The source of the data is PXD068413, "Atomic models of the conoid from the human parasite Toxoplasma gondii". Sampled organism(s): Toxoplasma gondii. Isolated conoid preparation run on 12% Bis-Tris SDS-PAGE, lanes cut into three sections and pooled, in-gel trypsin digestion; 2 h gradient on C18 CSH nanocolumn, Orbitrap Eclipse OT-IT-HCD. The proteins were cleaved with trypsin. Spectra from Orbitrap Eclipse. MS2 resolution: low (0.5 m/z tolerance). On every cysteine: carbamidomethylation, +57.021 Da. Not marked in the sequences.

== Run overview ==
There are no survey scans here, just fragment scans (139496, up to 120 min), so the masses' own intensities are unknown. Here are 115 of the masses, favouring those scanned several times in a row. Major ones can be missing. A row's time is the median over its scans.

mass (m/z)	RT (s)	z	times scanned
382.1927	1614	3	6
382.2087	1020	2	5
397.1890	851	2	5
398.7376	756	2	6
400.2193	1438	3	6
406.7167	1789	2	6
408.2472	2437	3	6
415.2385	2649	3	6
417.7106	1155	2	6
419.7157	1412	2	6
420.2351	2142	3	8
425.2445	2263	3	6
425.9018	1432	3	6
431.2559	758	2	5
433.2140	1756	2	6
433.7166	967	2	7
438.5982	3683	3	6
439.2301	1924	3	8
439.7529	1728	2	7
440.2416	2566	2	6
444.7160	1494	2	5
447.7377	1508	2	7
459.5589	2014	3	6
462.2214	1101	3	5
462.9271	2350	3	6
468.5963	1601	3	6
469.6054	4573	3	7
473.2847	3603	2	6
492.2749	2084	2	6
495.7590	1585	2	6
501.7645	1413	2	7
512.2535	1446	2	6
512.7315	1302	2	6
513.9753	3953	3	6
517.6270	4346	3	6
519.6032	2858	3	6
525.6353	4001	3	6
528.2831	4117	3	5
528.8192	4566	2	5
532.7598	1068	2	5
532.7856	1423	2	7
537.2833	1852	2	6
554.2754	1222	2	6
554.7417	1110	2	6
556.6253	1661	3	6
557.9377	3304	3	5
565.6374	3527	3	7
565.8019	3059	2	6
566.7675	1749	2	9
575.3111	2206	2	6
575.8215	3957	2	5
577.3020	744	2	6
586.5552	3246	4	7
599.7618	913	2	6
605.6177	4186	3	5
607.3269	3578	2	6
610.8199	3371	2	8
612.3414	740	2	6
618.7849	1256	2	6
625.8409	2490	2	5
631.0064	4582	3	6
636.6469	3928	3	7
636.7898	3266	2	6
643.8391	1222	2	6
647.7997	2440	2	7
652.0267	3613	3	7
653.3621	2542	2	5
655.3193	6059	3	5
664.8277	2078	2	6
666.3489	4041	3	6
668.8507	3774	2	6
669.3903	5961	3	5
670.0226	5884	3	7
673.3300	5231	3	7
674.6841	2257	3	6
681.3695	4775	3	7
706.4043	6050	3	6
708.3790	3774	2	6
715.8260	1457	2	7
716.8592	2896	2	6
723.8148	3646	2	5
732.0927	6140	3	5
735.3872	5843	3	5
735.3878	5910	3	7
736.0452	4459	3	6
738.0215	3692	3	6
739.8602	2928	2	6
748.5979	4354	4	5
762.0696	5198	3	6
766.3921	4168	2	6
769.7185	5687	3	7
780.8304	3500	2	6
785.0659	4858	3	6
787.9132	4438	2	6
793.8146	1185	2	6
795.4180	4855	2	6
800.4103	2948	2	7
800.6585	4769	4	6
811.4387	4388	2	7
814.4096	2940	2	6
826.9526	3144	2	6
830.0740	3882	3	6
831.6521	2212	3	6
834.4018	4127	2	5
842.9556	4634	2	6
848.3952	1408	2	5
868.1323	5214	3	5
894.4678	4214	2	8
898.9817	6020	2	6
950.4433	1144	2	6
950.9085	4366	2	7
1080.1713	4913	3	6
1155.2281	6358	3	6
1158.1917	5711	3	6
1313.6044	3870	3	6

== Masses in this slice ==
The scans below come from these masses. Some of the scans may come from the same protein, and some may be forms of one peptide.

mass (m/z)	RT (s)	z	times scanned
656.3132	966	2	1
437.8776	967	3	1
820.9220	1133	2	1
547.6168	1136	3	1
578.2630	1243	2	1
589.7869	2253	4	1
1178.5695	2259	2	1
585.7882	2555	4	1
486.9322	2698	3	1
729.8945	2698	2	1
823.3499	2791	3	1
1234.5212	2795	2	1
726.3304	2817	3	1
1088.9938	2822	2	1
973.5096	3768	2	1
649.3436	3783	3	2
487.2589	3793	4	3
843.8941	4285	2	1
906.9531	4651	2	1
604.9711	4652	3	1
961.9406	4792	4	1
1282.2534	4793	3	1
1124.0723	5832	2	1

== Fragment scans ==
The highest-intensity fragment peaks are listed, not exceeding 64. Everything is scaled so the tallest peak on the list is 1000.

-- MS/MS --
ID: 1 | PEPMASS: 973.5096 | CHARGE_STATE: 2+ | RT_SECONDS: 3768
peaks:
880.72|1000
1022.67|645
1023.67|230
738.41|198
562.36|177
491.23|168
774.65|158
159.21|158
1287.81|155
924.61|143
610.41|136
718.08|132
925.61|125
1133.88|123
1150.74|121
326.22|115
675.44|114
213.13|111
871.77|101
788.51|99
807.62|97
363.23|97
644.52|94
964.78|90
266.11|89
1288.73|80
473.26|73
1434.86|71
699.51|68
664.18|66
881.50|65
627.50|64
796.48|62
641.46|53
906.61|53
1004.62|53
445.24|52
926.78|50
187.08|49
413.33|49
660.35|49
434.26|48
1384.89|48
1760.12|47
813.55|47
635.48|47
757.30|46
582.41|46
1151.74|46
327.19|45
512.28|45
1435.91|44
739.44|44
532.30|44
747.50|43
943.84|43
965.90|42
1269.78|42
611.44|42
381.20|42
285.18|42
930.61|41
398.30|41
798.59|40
Matches:
#1 SVPDLFHQPHLLAGASEK, 0.99
Ions assigned:
y16++ 880.72
y10 1022.67
y10 iso1 1023.67
y6 562.36
y5 491.23
y14++ 774.65
a2 159.21
y12 1287.81
b8 924.61
y13++ 718.08
y9 925.61
y11 1150.74
y7 675.44
y16-H2O++ 871.77
y8 788.51
y3 363.23
y12++ 644.52
parent-H2O++ 964.78
b3-H2O 266.11
y12 iso1 1288.73
y5-H2O 473.26
y13 1434.86
b7 796.48
b6-H2O 641.46
b8-H2O 906.61
y9 iso1 926.78
b2 187.08
y4 434.26
b12 1384.89
y16 1760.12
y12-H2O++ 635.48
y11 iso1 1151.74
b5 512.28
y13 iso1 1435.91
y12-H2O 1269.78
b4-H2O 381.20

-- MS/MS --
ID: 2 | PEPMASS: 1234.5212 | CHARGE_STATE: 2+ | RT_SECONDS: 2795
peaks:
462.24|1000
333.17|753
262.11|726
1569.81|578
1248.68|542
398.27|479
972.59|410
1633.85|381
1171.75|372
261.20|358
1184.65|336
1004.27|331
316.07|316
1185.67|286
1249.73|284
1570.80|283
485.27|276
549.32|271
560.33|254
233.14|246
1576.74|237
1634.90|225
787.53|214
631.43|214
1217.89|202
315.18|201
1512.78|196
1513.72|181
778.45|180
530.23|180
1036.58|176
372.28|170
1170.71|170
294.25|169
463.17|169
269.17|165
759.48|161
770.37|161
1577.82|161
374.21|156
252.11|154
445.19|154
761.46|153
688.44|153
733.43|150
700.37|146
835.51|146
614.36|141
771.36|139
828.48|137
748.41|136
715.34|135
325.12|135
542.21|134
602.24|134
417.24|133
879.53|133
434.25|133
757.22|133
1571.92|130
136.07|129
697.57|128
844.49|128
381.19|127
Matches:
#1 M[+15.9949]NAEPYLGPCAPDQCQASPAM[+15.9949]K, 0.90
Ions assigned:
b4 or y4 462.24
b3 333.17
b2 262.11
y11 1248.68
y15 1633.85
y18++ 1004.27
b3-NH3 316.07
y11 iso1 1249.73
y5 549.32
y14 1576.74
y15 iso1 1634.90
b3-H2O 315.18
y9 1036.58
y2 294.25
y14 iso1 1577.82
b4-NH3 445.19
b7 835.51
y7 748.41
b5-NH3 542.21
a4 434.25
Y immonium 136.07

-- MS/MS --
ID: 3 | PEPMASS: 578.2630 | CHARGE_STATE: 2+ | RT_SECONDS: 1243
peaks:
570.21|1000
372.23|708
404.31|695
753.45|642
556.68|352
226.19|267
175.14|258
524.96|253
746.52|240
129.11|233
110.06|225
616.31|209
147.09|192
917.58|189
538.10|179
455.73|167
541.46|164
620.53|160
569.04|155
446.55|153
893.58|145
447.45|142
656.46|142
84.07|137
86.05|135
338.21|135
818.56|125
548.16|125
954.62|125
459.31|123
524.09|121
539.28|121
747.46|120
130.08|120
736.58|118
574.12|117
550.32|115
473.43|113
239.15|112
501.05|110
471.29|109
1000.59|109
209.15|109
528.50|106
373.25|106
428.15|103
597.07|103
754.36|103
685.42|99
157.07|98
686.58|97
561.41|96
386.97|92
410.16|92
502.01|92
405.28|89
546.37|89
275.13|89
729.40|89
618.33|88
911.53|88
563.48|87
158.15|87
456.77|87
Matches:
#1 M[+15.9949]DM[+15.9949]QFVPQK, 0.99
Ions assigned:
parent-NH3++ 570.21
y3 372.23
y6 746.52
y1-H2O 129.11
y1 147.09
b4 538.10
y7 893.58
y6 iso1 747.46
y4 471.29
y3 iso1 373.25
b5 685.42
b3 410.16
y2 275.13
y6-NH3 729.40
y5 618.33

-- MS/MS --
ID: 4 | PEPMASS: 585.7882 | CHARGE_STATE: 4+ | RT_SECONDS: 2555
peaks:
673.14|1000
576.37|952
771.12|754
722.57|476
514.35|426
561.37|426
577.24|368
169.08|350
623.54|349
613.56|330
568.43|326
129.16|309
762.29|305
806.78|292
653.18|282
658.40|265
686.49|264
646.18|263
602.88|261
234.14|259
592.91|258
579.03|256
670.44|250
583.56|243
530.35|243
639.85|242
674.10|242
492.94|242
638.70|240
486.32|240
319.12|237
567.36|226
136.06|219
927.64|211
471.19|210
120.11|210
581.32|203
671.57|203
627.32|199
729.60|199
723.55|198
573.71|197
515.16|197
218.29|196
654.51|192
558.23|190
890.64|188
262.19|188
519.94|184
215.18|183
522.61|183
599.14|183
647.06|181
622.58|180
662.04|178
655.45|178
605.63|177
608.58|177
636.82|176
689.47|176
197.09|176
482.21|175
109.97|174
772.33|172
Matches:
#1 NFGLEPAAPVGLDGHNQHMHAK, 0.99
Ions assigned:
y12++ 673.14
y14++ 771.12
y13++ 722.57
y14+++ 514.35
b5 561.37
y5 623.54
y1-H2O 129.16
y15++ 806.78
b6 658.40
a2 234.14
y4 486.32
b3 319.12
F immonium 120.11
b7 or b15-H2O++ 729.60
y2 218.29
y17++ 890.64
b2 262.19
y13+++ 482.21

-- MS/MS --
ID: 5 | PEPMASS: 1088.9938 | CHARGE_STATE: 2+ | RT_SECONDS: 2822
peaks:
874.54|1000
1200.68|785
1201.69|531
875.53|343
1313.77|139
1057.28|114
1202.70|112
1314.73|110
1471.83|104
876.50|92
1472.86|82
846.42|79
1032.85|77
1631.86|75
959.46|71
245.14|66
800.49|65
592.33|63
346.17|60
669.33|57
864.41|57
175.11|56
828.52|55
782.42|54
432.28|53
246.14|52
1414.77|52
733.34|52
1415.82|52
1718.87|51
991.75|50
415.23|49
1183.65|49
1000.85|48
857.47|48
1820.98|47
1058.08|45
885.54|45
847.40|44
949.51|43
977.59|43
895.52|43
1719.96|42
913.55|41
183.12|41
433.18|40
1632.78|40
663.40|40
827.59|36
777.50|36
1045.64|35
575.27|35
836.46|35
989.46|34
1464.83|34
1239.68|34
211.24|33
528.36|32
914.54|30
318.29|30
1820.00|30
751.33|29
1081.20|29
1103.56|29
Matches:
#1 LPM[+15.9949]TSCGTLPNDPNACSVAR, 0.99
Ions assigned:
y8 874.54
y11 1200.68
y11 iso1 1201.69
y8 iso1 875.53
y12 1313.77
y12 iso1 1314.73
y14 1471.83
y14 iso1 1472.86
b8-H2O 846.42
y15 1631.86
b9-H2O 959.46
y5 592.33
b8 864.41
y1 175.11
y4 432.28
y13 1414.77
y13 iso1 1415.82
y16 1718.87
y11-NH3 1183.65
y8-NH3 857.47
a9 949.51
b9 977.59
y16 iso1 1719.96
y15 iso1 1632.78
y6 663.40
y7 777.50
a8 836.46
y9 989.46
b2 211.24
b5-H2O 528.36
y17 1820.00
y10 1103.56

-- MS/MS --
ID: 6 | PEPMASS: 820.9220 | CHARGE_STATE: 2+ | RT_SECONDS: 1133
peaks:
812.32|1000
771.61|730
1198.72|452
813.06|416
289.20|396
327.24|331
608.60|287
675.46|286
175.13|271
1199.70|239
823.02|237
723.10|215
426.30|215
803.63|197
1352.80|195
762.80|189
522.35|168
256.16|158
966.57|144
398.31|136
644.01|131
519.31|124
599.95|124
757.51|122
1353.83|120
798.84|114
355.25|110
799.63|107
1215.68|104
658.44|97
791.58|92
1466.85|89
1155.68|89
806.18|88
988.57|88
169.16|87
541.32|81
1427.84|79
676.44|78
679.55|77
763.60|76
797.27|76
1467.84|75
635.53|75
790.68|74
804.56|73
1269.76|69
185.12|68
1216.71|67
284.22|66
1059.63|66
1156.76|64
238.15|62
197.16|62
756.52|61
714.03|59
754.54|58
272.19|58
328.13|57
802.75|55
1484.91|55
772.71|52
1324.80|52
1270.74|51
Matches:
#1 VPSAAPLSQDRTENR, 0.99
Ions assigned:
parent-H2O++ 812.32
y14++ 771.61
y10-NH3 1198.72
y2 289.20
a4 327.24
y10++ 608.60
y5 675.46
y1 175.13
y10-NH3 iso1 1199.70
y13++ 723.10
b5 426.30
b13 1352.80
a3 256.16
b10 966.57
a5 398.31
y11++ 644.01
y4 519.31
b13 iso1 1353.83
b4 355.25
y10 1215.68
y5-NH3 658.44
b14 1466.85
y8-NH3 988.57
a2 169.16
y13-NH3 1427.84
y5 iso1 676.44
y12++ 679.55
b14 iso1 1467.84
y11-NH3 1269.76
y10 iso1 1216.71
b3 284.22
b2 197.16
y13-H2O++ 714.03
y2-NH3 272.19
a13 1324.80
y11-NH3 iso1 1270.74

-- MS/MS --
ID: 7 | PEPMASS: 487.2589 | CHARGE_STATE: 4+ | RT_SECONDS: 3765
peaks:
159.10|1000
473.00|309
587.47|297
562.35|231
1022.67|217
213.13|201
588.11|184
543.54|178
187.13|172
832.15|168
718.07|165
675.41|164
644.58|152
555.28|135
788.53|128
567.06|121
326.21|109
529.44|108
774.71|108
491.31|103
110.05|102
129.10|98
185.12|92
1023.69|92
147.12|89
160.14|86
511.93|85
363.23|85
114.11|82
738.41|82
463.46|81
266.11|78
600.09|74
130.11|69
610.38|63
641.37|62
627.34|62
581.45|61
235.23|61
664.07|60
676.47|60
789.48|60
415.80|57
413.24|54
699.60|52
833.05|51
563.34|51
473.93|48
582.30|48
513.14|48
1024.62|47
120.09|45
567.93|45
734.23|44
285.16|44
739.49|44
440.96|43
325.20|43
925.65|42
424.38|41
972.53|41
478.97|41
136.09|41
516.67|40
The same neutral mass as scan 1, at another charge and at about the same time. Recurring here: that scan's y6, y7, y8, y9, y10, y12++, y13++ and y14++.
Matches:
#1 SVPDLFHQPHLLAGASEK, 0.99
Ions assigned:
a2 159.10
y13-H2O+++ 473.00
y16+++ 587.47
y6 562.35
y10 1022.67
b2 187.13
y15++ 832.15
y13++ 718.07
y7 675.41
y12++ 644.58
y15+++ 555.28
y8 788.53
y11-H2O++ 567.06
y14++ 774.71
y5 491.31
H immonium 110.05
y1-H2O 129.10
y10 iso1 1023.69
y1 147.12
y10++ 511.93
y3 363.23
y9++ 463.46
b3-H2O 266.11
b6-H2O 641.37
b11-H2O++ 627.34
y7 iso1 676.47
y8 iso1 789.48
y6 iso1 563.34
F immonium 120.09
y9 925.65

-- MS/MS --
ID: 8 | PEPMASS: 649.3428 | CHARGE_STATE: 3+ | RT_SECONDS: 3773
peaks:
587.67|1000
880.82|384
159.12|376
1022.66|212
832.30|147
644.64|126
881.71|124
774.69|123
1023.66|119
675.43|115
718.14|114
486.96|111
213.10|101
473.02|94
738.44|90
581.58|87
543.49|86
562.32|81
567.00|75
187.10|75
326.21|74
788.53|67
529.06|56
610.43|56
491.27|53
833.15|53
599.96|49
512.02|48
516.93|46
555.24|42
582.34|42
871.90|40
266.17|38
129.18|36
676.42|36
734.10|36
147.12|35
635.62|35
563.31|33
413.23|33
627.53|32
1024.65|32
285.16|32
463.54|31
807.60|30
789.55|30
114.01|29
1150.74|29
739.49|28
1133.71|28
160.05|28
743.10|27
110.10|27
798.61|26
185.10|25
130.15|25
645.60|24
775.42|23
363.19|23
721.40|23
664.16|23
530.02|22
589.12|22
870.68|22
Same neutral mass as scan 7, in a different charge state and at about the same time. The peaks in common include scan 7's y9++, y10, y10++, y12++, y13++, y14++, y15++ and y16+++.
Matches:
#1 SVPDLFHQPHLLAGASEK, 0.99
Ions assigned:
y16+++ 587.67
y16++ 880.82
a2 159.12
y10 1022.66
y15++ 832.30
y12++ 644.64
y14++ 774.69
y10 iso1 1023.66
y7 675.43
y13++ 718.14
y6 562.32
b2 187.10
y8 788.53
y5 491.27
y10++ 512.02
b3-H2O 266.17
y1-H2O 129.18
y7 iso1 676.42
y1 147.12
y6 iso1 563.31
y9++ 463.54
y8 iso1 789.55
y11 1150.74
H immonium 110.10
y3 363.19

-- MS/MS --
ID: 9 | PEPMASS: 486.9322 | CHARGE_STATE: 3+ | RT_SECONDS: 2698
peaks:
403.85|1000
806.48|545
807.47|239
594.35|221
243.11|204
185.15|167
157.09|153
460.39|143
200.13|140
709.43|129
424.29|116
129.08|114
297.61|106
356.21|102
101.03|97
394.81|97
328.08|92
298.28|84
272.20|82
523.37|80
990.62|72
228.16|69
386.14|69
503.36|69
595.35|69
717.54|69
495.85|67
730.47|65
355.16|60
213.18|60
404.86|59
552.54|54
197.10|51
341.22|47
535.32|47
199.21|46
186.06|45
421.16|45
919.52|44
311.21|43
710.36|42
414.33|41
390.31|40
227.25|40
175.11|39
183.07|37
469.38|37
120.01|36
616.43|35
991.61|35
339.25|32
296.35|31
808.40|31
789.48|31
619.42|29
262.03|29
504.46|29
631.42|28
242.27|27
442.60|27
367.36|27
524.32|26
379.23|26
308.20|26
Matches:
#1 GANLIALPDAHNPR, 0.99
Ions assigned:
y7++ 403.85
y7 806.48
y7 iso1 807.47
y5 594.35
b3 243.11
y1-H2O 157.09
y8++ 460.39
y6 709.43
b9-H2O++ 424.29
b2 129.08
y5++ 297.61
b4 356.21
a2 101.03
y7-H2O++ 394.81
y2 272.20
y4 523.37
y9 990.62
y5 iso1 595.35
y9++ 495.85
y6++ 355.16
y10++ 552.54
y8 919.52
y6 iso1 710.36
y1 175.11
b5 469.38
y9 iso1 991.61
b4-NH3 339.25
y4 iso1 524.32

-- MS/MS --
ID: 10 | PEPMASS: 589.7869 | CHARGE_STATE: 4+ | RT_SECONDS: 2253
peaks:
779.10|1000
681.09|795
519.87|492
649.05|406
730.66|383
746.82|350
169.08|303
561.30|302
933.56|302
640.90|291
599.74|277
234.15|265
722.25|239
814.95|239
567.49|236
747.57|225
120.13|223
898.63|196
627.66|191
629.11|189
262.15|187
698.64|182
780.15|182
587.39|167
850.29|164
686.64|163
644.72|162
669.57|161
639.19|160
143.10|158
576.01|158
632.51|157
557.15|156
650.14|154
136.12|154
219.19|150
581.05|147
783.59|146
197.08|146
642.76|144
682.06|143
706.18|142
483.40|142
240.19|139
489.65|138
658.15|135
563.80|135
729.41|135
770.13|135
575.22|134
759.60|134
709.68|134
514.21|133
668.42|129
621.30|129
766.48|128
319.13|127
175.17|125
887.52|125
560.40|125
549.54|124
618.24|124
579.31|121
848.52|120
Relative to scan 4, the neutral mass is about 15.99 Da heavier. Shared peaks include that scan's b2, b3 and b5. Shifted by that mass, divided by the ion's charge: that scan's y5 to 639.19, y12++ to 681.09, y13++ to 730.66, y14++ to 779.10, y14+++ to 519.87.
Matches:
#1 NFGLEPAAPVGLDGHNQHM[+15.9949]HAK, 0.99
Ions assigned:
y14++ 779.10
y12++ 681.09
y14+++ 519.87
y13++ 730.66
b5 561.30
a2 234.15
F immonium 120.13
y17++ 898.63
b2 262.15
y5 639.19
b7 729.41
y5-H2O 621.30
b3 319.13

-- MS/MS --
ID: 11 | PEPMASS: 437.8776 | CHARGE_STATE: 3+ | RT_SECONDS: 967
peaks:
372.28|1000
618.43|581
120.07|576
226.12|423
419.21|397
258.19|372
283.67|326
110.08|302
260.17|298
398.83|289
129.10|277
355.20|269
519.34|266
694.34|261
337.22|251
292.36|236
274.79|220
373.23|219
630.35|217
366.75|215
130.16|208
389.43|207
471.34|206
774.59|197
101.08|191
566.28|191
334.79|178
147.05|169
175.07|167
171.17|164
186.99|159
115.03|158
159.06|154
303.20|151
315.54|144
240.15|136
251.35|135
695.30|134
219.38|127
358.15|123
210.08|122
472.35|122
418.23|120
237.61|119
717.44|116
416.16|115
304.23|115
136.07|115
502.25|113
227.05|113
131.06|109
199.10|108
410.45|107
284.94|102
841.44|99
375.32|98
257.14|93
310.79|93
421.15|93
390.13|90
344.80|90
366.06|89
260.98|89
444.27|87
Compared with scan 3, the neutral mass is about 156.10 Da heavier. Recurring here: that scan's y1, y3, y4 and y5. Moved by the same mass: that scan's b3 to 566.28 (b4 here), b4 to 694.34 (b5 here), b5 to 841.44 (b6 here).
Matches:
#1 RM[+15.9949]DM[+15.9949]QFVPQK, 0.99
Ions assigned:
y3 372.28
y5 618.43
F immonium 120.07
b3 419.21
y2-NH3 258.19
b4++ 283.67
y1-H2O or a1 129.10
y3-NH3 355.20
b8++ 519.34
b5 694.34
y3 iso1 373.23
y4 471.34
b4 566.28
y1 147.05
b5 iso1 695.30
b6 841.44
b6++ 421.15

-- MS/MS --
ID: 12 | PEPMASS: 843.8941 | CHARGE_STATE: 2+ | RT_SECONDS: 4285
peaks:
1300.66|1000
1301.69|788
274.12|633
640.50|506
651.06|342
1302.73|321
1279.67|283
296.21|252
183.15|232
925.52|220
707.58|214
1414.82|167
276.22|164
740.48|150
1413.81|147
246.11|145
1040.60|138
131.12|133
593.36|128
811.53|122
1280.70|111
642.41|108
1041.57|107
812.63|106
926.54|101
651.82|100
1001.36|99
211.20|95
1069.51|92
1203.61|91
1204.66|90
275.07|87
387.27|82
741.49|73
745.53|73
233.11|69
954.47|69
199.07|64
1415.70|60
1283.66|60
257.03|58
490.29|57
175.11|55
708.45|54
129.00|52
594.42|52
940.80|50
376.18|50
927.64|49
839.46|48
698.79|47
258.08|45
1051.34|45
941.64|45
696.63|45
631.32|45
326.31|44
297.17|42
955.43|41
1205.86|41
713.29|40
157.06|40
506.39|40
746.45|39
Matches:
#1 LCLPYDNAFSTETR, 0.99
Ions assigned:
y11 1300.66
y11 iso1 1301.69
b2 274.12
y11++ 651.06
y8 925.52
y12++ 707.58
y2 276.22
y6 740.48
y12 1413.81
a2 246.11
y9 1040.60
y5 593.36
y7 811.53
y9 iso1 1041.57
y8 iso1 926.54
y10 1203.61
b3 387.27
y6 iso1 741.49
y11-NH3 1283.66
y1 175.11
y5 iso1 594.42
y4 506.39

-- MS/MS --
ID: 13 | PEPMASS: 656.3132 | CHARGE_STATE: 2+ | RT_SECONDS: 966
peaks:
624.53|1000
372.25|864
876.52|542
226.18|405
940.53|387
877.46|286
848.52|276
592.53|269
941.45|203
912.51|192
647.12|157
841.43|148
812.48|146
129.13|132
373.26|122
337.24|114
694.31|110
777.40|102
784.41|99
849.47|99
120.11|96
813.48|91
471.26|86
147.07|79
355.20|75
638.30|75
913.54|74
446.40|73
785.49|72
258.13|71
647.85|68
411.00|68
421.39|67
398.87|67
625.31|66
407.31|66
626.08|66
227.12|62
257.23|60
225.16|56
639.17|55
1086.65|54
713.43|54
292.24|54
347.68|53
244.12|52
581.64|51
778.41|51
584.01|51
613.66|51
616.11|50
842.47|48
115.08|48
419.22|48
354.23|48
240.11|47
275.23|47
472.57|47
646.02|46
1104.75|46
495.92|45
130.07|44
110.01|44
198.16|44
The same neutral mass as scan 11, in a different charge state and at about the same time. Recurring here: that scan's b3, b5, b6, y1, y3 and y4.
Matches:
#1 RM[+15.9949]DM[+15.9949]QFVPQK, 0.99
Ions assigned:
y3 372.25
y7-NH3 876.52
b7 940.53
y7-NH3 iso1 877.46
b7 iso1 941.45
a7 912.51
parent-H2O++ 647.12
b6 841.43
a1 or y1-H2O 129.13
y3 iso1 373.26
b5 694.31
F immonium 120.11
y4 471.26
y1 147.07
y3-NH3 355.20
y2-NH3 258.13
y2-H2O 257.23
b6 iso1 842.47
b3 419.22
y3-H2O 354.23
y2 275.23

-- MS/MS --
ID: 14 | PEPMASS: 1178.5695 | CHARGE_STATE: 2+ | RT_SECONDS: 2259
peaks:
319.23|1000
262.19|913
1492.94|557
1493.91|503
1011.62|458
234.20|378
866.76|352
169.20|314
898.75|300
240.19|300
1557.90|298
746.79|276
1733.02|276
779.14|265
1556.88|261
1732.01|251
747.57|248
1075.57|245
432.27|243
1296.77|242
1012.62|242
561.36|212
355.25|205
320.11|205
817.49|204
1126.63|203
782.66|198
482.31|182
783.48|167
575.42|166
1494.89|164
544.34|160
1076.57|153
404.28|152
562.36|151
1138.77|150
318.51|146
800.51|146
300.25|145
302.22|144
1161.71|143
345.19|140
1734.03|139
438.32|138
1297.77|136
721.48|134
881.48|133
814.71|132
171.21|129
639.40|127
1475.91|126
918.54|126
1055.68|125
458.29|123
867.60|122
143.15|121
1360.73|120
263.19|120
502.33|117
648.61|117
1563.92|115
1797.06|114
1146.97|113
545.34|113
Same neutral mass as scan 10, at another charge and at about the same time. Shared peaks include scan 10's b2, b3, b5, y5, y14++ and y17++.
Matches:
#1 NFGLEPAAPVGLDGHNQHM[+15.9949]HAK, 0.99
Ions assigned:
b3 319.23
b2 262.19
a2 234.20
y17++ 898.75
y14 iso1 1557.90
y14++ 779.14
y14 1556.88
y9 1075.57
b4 432.27
b5 561.36
y3 355.25
b5-NH3 544.34
y9 iso1 1076.57
a4 404.28
b8 800.51
b3-NH3 302.22
y7 881.48
y15++ 814.71
y5 639.40
b15 1475.91
y12 1360.73
y4 502.33

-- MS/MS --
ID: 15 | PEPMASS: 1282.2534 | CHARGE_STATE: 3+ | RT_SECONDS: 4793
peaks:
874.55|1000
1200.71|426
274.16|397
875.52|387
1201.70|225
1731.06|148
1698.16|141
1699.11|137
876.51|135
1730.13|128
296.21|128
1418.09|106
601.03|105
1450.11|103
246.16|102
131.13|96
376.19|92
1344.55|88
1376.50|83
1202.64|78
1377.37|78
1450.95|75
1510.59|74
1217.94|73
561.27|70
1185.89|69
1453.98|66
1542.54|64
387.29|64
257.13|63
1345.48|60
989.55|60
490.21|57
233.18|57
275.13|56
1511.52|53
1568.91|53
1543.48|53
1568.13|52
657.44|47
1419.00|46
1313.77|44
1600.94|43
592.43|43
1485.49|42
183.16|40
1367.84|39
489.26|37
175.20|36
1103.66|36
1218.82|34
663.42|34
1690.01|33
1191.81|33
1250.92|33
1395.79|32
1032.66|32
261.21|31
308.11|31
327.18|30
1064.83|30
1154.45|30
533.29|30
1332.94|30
Against scan 5, this peptide measures about 1667.77 Da heavier. Shared peaks include that scan's y1, y5, y6, y8, y9, y10, y11 and y12.
Matches:
#1 LCLPYDNAFSTETRLPM[+15.9949]TSCGTLPNDPNACSVAR, 0.99
Ions assigned:
y8 874.55
y11 1200.71
b2 274.16
y8 iso1 875.52
y11 iso1 1201.70
b30-H2O++ 1698.16
y31++ 1730.13
y11++ 601.03
y26++ 1450.11
y2 246.16
y25++ 1376.50
y22++ 1217.94
y28++ 1542.54
b3 387.29
y9 989.55
y12++ 657.44
y12 1313.77
y5 592.43
y27++ 1485.49
y1 175.20
y10 1103.66
y6 663.42
y19++ 1032.66
y24++ 1332.94

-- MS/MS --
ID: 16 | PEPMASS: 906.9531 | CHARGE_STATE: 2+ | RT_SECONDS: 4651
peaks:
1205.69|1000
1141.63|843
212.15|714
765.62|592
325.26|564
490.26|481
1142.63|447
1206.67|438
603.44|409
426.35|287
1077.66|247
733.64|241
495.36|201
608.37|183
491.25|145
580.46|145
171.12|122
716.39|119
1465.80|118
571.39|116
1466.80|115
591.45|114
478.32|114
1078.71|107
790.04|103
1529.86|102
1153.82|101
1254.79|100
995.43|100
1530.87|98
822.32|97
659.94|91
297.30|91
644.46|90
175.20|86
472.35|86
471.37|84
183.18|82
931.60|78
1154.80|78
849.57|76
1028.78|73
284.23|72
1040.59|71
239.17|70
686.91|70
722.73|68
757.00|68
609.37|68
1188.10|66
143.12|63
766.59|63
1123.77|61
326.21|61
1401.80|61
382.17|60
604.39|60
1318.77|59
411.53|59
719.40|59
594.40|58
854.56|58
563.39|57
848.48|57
Matches:
#1 GLLPNIPLM[+15.9949]ENDPAM[+15.9949]R, 0.99
Ions assigned:
y10 1205.69
y13++ 765.62
y4 490.26
y10 iso1 1206.67
y10++ 603.44
b10-NH3 1077.66
b5 495.36
b6 608.37
y4 iso1 491.25
a6 580.46
b2 171.12
b6-NH3 591.45
b5-NH3 478.32
b10-NH3 iso1 1078.71
y13 1529.86
y8 995.43
y13 iso1 1530.87
y11++ 659.94
y1 175.20
b3 284.23
b6 iso1 609.37
a2 143.12
y11 1318.77
y6 719.40
y10-H2O++ 594.40
y7 848.48

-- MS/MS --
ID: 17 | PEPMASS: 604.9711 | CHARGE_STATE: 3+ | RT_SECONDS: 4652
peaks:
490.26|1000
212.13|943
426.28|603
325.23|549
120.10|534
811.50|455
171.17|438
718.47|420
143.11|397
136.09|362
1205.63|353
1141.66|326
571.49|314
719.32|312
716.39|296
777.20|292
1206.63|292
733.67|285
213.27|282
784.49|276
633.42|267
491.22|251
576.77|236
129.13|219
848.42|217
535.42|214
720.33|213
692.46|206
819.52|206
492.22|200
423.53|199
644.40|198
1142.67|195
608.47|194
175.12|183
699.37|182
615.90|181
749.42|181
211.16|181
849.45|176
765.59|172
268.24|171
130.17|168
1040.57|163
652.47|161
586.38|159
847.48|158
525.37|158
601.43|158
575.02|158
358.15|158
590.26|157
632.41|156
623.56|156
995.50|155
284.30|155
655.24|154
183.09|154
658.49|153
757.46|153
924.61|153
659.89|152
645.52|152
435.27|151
The same neutral mass as scan 16, in a different charge state and at about the same time. The peaks in common include scan 16's y1, y4, y6, y7, y8, y10, y11++ and y13++.
Matches:
#1 GLLPNIPLM[+15.9949]ENDPAM[+15.9949]R, 0.99
Ions assigned:
y4 490.26
b2 171.17
a2 143.11
y10 1205.63
y6 719.32
y10 iso1 1206.63
y4 iso1 491.22
y7 848.42
b6 608.47
y1 175.12
y13++ 765.59
y8 995.50
b3 284.30
y11++ 659.89

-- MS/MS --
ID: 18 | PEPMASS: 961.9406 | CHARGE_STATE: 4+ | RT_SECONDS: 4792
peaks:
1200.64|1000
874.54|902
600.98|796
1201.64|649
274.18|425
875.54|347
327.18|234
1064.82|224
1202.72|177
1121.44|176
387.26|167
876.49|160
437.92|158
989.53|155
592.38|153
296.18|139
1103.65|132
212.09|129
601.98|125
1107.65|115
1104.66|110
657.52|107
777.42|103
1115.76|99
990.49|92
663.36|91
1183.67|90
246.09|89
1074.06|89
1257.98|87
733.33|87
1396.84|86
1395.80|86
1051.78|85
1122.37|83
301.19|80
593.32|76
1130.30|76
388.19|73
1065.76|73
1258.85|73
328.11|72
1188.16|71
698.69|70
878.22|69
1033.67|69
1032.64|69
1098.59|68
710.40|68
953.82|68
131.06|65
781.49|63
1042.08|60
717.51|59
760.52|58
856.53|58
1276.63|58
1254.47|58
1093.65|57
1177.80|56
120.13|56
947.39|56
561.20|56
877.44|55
Same neutral mass as scan 15, at another charge and at about the same time. Shared peaks include that scan's y6, y8, y9, y10, y11, y11++, y12++ and y19++.
Matches:
#1 LCLPYDNAFSTETRLPM[+15.9949]TSCGTLPNDPNACSVAR, 0.90
Ions assigned:
y11 1200.64
y8 874.54
y11++ 600.98
y11 iso1 1201.64
b2 274.18
y8 iso1 875.54
y30+++ 1121.44
b3 387.26
y8++ 437.92
y9 989.53
y5 592.38
y10 1103.65
b19++ 1107.65
y10 iso1 1104.66
y12++ 657.52
y7 777.42
y9 iso1 990.49
y6 663.36
y11-NH3 1183.67
y2 or a2 246.09
y5 iso1 593.32
y19++ 1032.64
b19-H2O++ 1098.59
y7-NH3 760.52
y8-H2O 856.53
F immonium 120.13
b8 947.39

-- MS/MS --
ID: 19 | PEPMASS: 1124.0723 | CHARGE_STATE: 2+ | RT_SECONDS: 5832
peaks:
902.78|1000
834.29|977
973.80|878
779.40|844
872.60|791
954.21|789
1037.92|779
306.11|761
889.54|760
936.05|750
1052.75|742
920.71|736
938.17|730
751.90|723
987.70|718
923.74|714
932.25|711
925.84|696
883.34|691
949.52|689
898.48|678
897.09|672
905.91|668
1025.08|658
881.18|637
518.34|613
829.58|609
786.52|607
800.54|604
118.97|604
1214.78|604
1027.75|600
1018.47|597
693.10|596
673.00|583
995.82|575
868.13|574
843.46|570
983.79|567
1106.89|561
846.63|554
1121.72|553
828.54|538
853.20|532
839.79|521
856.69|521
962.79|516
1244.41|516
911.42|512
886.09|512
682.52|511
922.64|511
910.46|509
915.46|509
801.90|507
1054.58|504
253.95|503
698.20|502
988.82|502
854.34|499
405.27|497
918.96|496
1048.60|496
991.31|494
Matches:
#1 M[+15.9949]WATADDLILQDVQLQVSGK, 0.50
#2 TAGGPKGFAVPASRSTGSSANNGR, 0.05
The evidence is split between these peptides.
Ions assigned (top candidate):
a2 306.11
y5 518.34
y11 1214.78
b3 405.27

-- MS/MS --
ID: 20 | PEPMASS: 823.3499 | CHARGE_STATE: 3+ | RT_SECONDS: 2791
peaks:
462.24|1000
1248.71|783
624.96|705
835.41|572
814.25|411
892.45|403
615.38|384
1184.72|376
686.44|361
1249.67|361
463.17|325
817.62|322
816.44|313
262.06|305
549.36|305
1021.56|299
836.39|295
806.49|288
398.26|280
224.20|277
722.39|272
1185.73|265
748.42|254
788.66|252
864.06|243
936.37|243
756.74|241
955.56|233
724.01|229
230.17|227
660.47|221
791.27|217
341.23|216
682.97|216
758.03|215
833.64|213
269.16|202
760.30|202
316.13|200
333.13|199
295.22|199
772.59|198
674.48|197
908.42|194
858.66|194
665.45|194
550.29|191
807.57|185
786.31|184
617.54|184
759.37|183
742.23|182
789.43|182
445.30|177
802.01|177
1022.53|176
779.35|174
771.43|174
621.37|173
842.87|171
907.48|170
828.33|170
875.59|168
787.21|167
Same neutral mass as scan 2, in a different charge state and at about the same time. Recurring here: that scan's b2, b3, b7, y5, y7 and y11.
Matches:
#1 M[+15.9949]NAEPYLGPCAPDQCQASPAM[+15.9949]K, 0.99
Ions assigned:
b4 or y4 462.24
y11 1248.71
y11++ 624.96
b7 835.41
b8 892.45
y11 iso1 1249.67
b2 262.06
y5 549.36
b7 iso1 836.39
b6 722.39
y7 748.42
y17++ 955.56
y12++ 660.47
b3-NH3 316.13
b3 333.13
y8 908.42
y4-NH3 or b4-NH3 445.30

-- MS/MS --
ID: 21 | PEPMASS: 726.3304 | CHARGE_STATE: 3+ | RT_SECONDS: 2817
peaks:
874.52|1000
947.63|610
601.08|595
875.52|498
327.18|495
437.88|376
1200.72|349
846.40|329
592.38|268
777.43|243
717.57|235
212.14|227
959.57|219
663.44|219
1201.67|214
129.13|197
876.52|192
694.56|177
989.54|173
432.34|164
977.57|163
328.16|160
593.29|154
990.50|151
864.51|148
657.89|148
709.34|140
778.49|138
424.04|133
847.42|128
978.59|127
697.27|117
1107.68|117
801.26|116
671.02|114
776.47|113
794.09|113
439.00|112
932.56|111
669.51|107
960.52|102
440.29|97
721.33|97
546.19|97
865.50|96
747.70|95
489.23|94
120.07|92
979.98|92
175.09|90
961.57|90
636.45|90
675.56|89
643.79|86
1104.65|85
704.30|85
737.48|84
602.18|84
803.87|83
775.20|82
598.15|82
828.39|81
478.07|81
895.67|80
The same neutral mass as scan 5, at another charge and at about the same time. Shared peaks include scan 5's y1, y4, y5, y6, y7, y8, y9 and y11.
Matches:
#1 LPM[+15.9949]TSCGTLPNDPNACSVAR, 0.99
Ions assigned:
y8 874.52
y11++ 601.08
y8 iso1 875.52
y3-H2O 327.18
y8++ 437.88
y11 1200.72
b8-H2O 846.40
y5 592.38
y7 777.43
b9-H2O 959.57
y6 663.44
y11 iso1 1201.67
y9 989.54
y4 432.34
b9 977.57
b8 or b16-H2O++ 864.51
y7 iso1 778.49
b8-H2O iso1 847.42
b9 iso1 978.59
b9-H2O iso1 960.52
y1 175.09

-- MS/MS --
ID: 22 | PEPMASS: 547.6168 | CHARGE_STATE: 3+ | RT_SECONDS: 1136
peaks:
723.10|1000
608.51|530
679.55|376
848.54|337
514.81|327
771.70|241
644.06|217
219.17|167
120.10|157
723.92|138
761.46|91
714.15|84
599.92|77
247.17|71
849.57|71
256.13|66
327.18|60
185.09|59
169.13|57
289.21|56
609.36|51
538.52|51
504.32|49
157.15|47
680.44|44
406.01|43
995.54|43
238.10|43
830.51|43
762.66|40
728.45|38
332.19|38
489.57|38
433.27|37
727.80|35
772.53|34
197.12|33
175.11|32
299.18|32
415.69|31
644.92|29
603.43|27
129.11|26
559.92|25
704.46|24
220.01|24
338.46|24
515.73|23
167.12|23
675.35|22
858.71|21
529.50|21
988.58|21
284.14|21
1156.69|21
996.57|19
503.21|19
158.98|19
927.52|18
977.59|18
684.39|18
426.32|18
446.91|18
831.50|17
Same neutral mass as scan 6, in a different charge state and at about the same time. Shared peaks include that scan's y1, y2, y5, y10++, y11++, y12++, y13++ and y14++.
Matches:
#1 VPSAAPLSQDRTENR, 0.99
Ions assigned:
y13++ 723.10
y10++ 608.51
y12++ 679.55
y14+++ 514.81
y14++ 771.70
y11++ 644.06
y13-H2O++ 714.15
a3 256.13
a2 169.13
y2 289.21
y1-H2O 157.15
b2 197.12
y1 175.11
y9++ 559.92
y5 675.35
b3 284.14
b5 426.32

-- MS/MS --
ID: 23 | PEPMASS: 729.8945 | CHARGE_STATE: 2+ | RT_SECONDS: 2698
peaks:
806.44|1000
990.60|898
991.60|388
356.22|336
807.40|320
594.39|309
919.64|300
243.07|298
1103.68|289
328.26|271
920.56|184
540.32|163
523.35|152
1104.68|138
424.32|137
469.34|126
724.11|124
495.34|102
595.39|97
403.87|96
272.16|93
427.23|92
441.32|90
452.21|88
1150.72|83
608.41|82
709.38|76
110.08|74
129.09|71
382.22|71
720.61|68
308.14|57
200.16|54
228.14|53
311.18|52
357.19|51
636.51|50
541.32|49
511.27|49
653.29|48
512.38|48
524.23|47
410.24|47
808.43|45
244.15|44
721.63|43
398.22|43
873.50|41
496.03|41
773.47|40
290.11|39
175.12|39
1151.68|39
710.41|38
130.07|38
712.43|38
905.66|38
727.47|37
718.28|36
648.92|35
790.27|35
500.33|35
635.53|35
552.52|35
Same neutral mass as scan 9, in a different charge state and at about the same time. Shared peaks include scan 9's y2, y5, y6, y7, y7++, y8, y9 and y10++.
Matches:
#1 GANLIALPDAHNPR, 0.99
Ions assigned:
y7 806.44
y9 990.60
y9 iso1 991.60
b4 356.22
y7 iso1 807.40
y5 594.39
y8 919.64
b3 243.07
y10 1103.68
a4 328.26
y8 iso1 920.56
b6 540.32
y4 or b6-NH3 523.35
y10 iso1 1104.68
b5 469.34
y5 iso1 595.39
y7++ 403.87
y2 272.16
a5 441.32
b5-NH3 452.21
y6 709.38
H immonium 110.08
b2 129.09
b4 iso1 357.19
b7-NH3 636.51
b6 iso1 541.32
y1 175.12
y6 iso1 710.41
b7-H2O 635.53
y10++ 552.52

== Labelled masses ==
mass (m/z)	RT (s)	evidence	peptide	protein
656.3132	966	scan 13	RM[+15.9949]DM[+15.9949]QFVPQK	Protein kinase (A0A7J6K3F8)
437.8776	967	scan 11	RM[+15.9949]DM[+15.9949]QFVPQK	Protein kinase (A0A7J6K3F8)
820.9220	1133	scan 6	VPSAAPLSQDRTENR	Protein kinase (A0A7J6K3F8)
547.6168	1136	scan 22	VPSAAPLSQDRTENR	Protein kinase (A0A7J6K3F8)
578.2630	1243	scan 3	M[+15.9949]DM[+15.9949]QFVPQK	Protein kinase (A0A7J6K3F8)
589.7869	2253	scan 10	NFGLEPAAPVGLDGHNQHM[+15.9949]HAK	Protein kinase (A0A7J6K3F8)
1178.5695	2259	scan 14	NFGLEPAAPVGLDGHNQHM[+15.9949]HAK	Protein kinase (A0A7J6K3F8)
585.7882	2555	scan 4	NFGLEPAAPVGLDGHNQHMHAK	Protein kinase (A0A7J6K3F8)
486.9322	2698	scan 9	GANLIALPDAHNPR	Protein kinase (A0A7J6K3F8)
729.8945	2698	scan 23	GANLIALPDAHNPR	Protein kinase (A0A7J6K3F8)
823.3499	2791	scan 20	M[+15.9949]NAEPYLGPCAPDQCQASPAM[+15.9949]K	Protein kinase (A0A7J6K3F8)
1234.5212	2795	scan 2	M[+15.9949]NAEPYLGPCAPDQCQASPAM[+15.9949]K	Protein kinase (A0A7J6K3F8)
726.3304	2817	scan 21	LPM[+15.9949]TSCGTLPNDPNACSVAR	Protein kinase (A0A7J6K3F8)
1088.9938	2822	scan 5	LPM[+15.9949]TSCGTLPNDPNACSVAR	Protein kinase (A0A7J6K3F8)
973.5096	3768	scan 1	SVPDLFHQPHLLAGASEK	Protein kinase (A0A7J6K3F8)
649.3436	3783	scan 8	SVPDLFHQPHLLAGASEK	Protein kinase (A0A7J6K3F8)
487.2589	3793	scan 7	SVPDLFHQPHLLAGASEK	Protein kinase (A0A7J6K3F8)
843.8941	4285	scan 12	LCLPYDNAFSTETR	Protein kinase (A0A7J6K3F8)
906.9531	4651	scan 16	GLLPNIPLM[+15.9949]ENDPAM[+15.9949]R	Protein kinase (A0A7J6K3F8)
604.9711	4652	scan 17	GLLPNIPLM[+15.9949]ENDPAM[+15.9949]R	Protein kinase (A0A7J6K3F8)
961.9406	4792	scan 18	LCLPYDNAFSTETRLPM[+15.9949]TSCGTLPNDPNACSVAR	Protein kinase (A0A7J6K3F8)
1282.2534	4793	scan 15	LCLPYDNAFSTETRLPM[+15.9949]TSCGTLPNDPNACSVAR	Protein kinase (A0A7J6K3F8)
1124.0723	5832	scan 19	M[+15.9949]WATADDLILQDVQLQVSGK (uncertain)	Protein kinase (A0A7J6K3F8), if the peptide is right

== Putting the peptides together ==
- Scans 1, 2, 3, 4, 5, 6, 7, 8, 9, 10, 11, 12, 13, 14, 15, 16, 17, 18, 20, 21, 22 and 23: 11 peptides of Protein kinase (TGRH88_075390, A0A7J6K3F8). These scans cover residues 1064-1111, 1121-1169, 1211-1242 and 1253-1274 of its 1318 residues. Scan 19 may belong here too.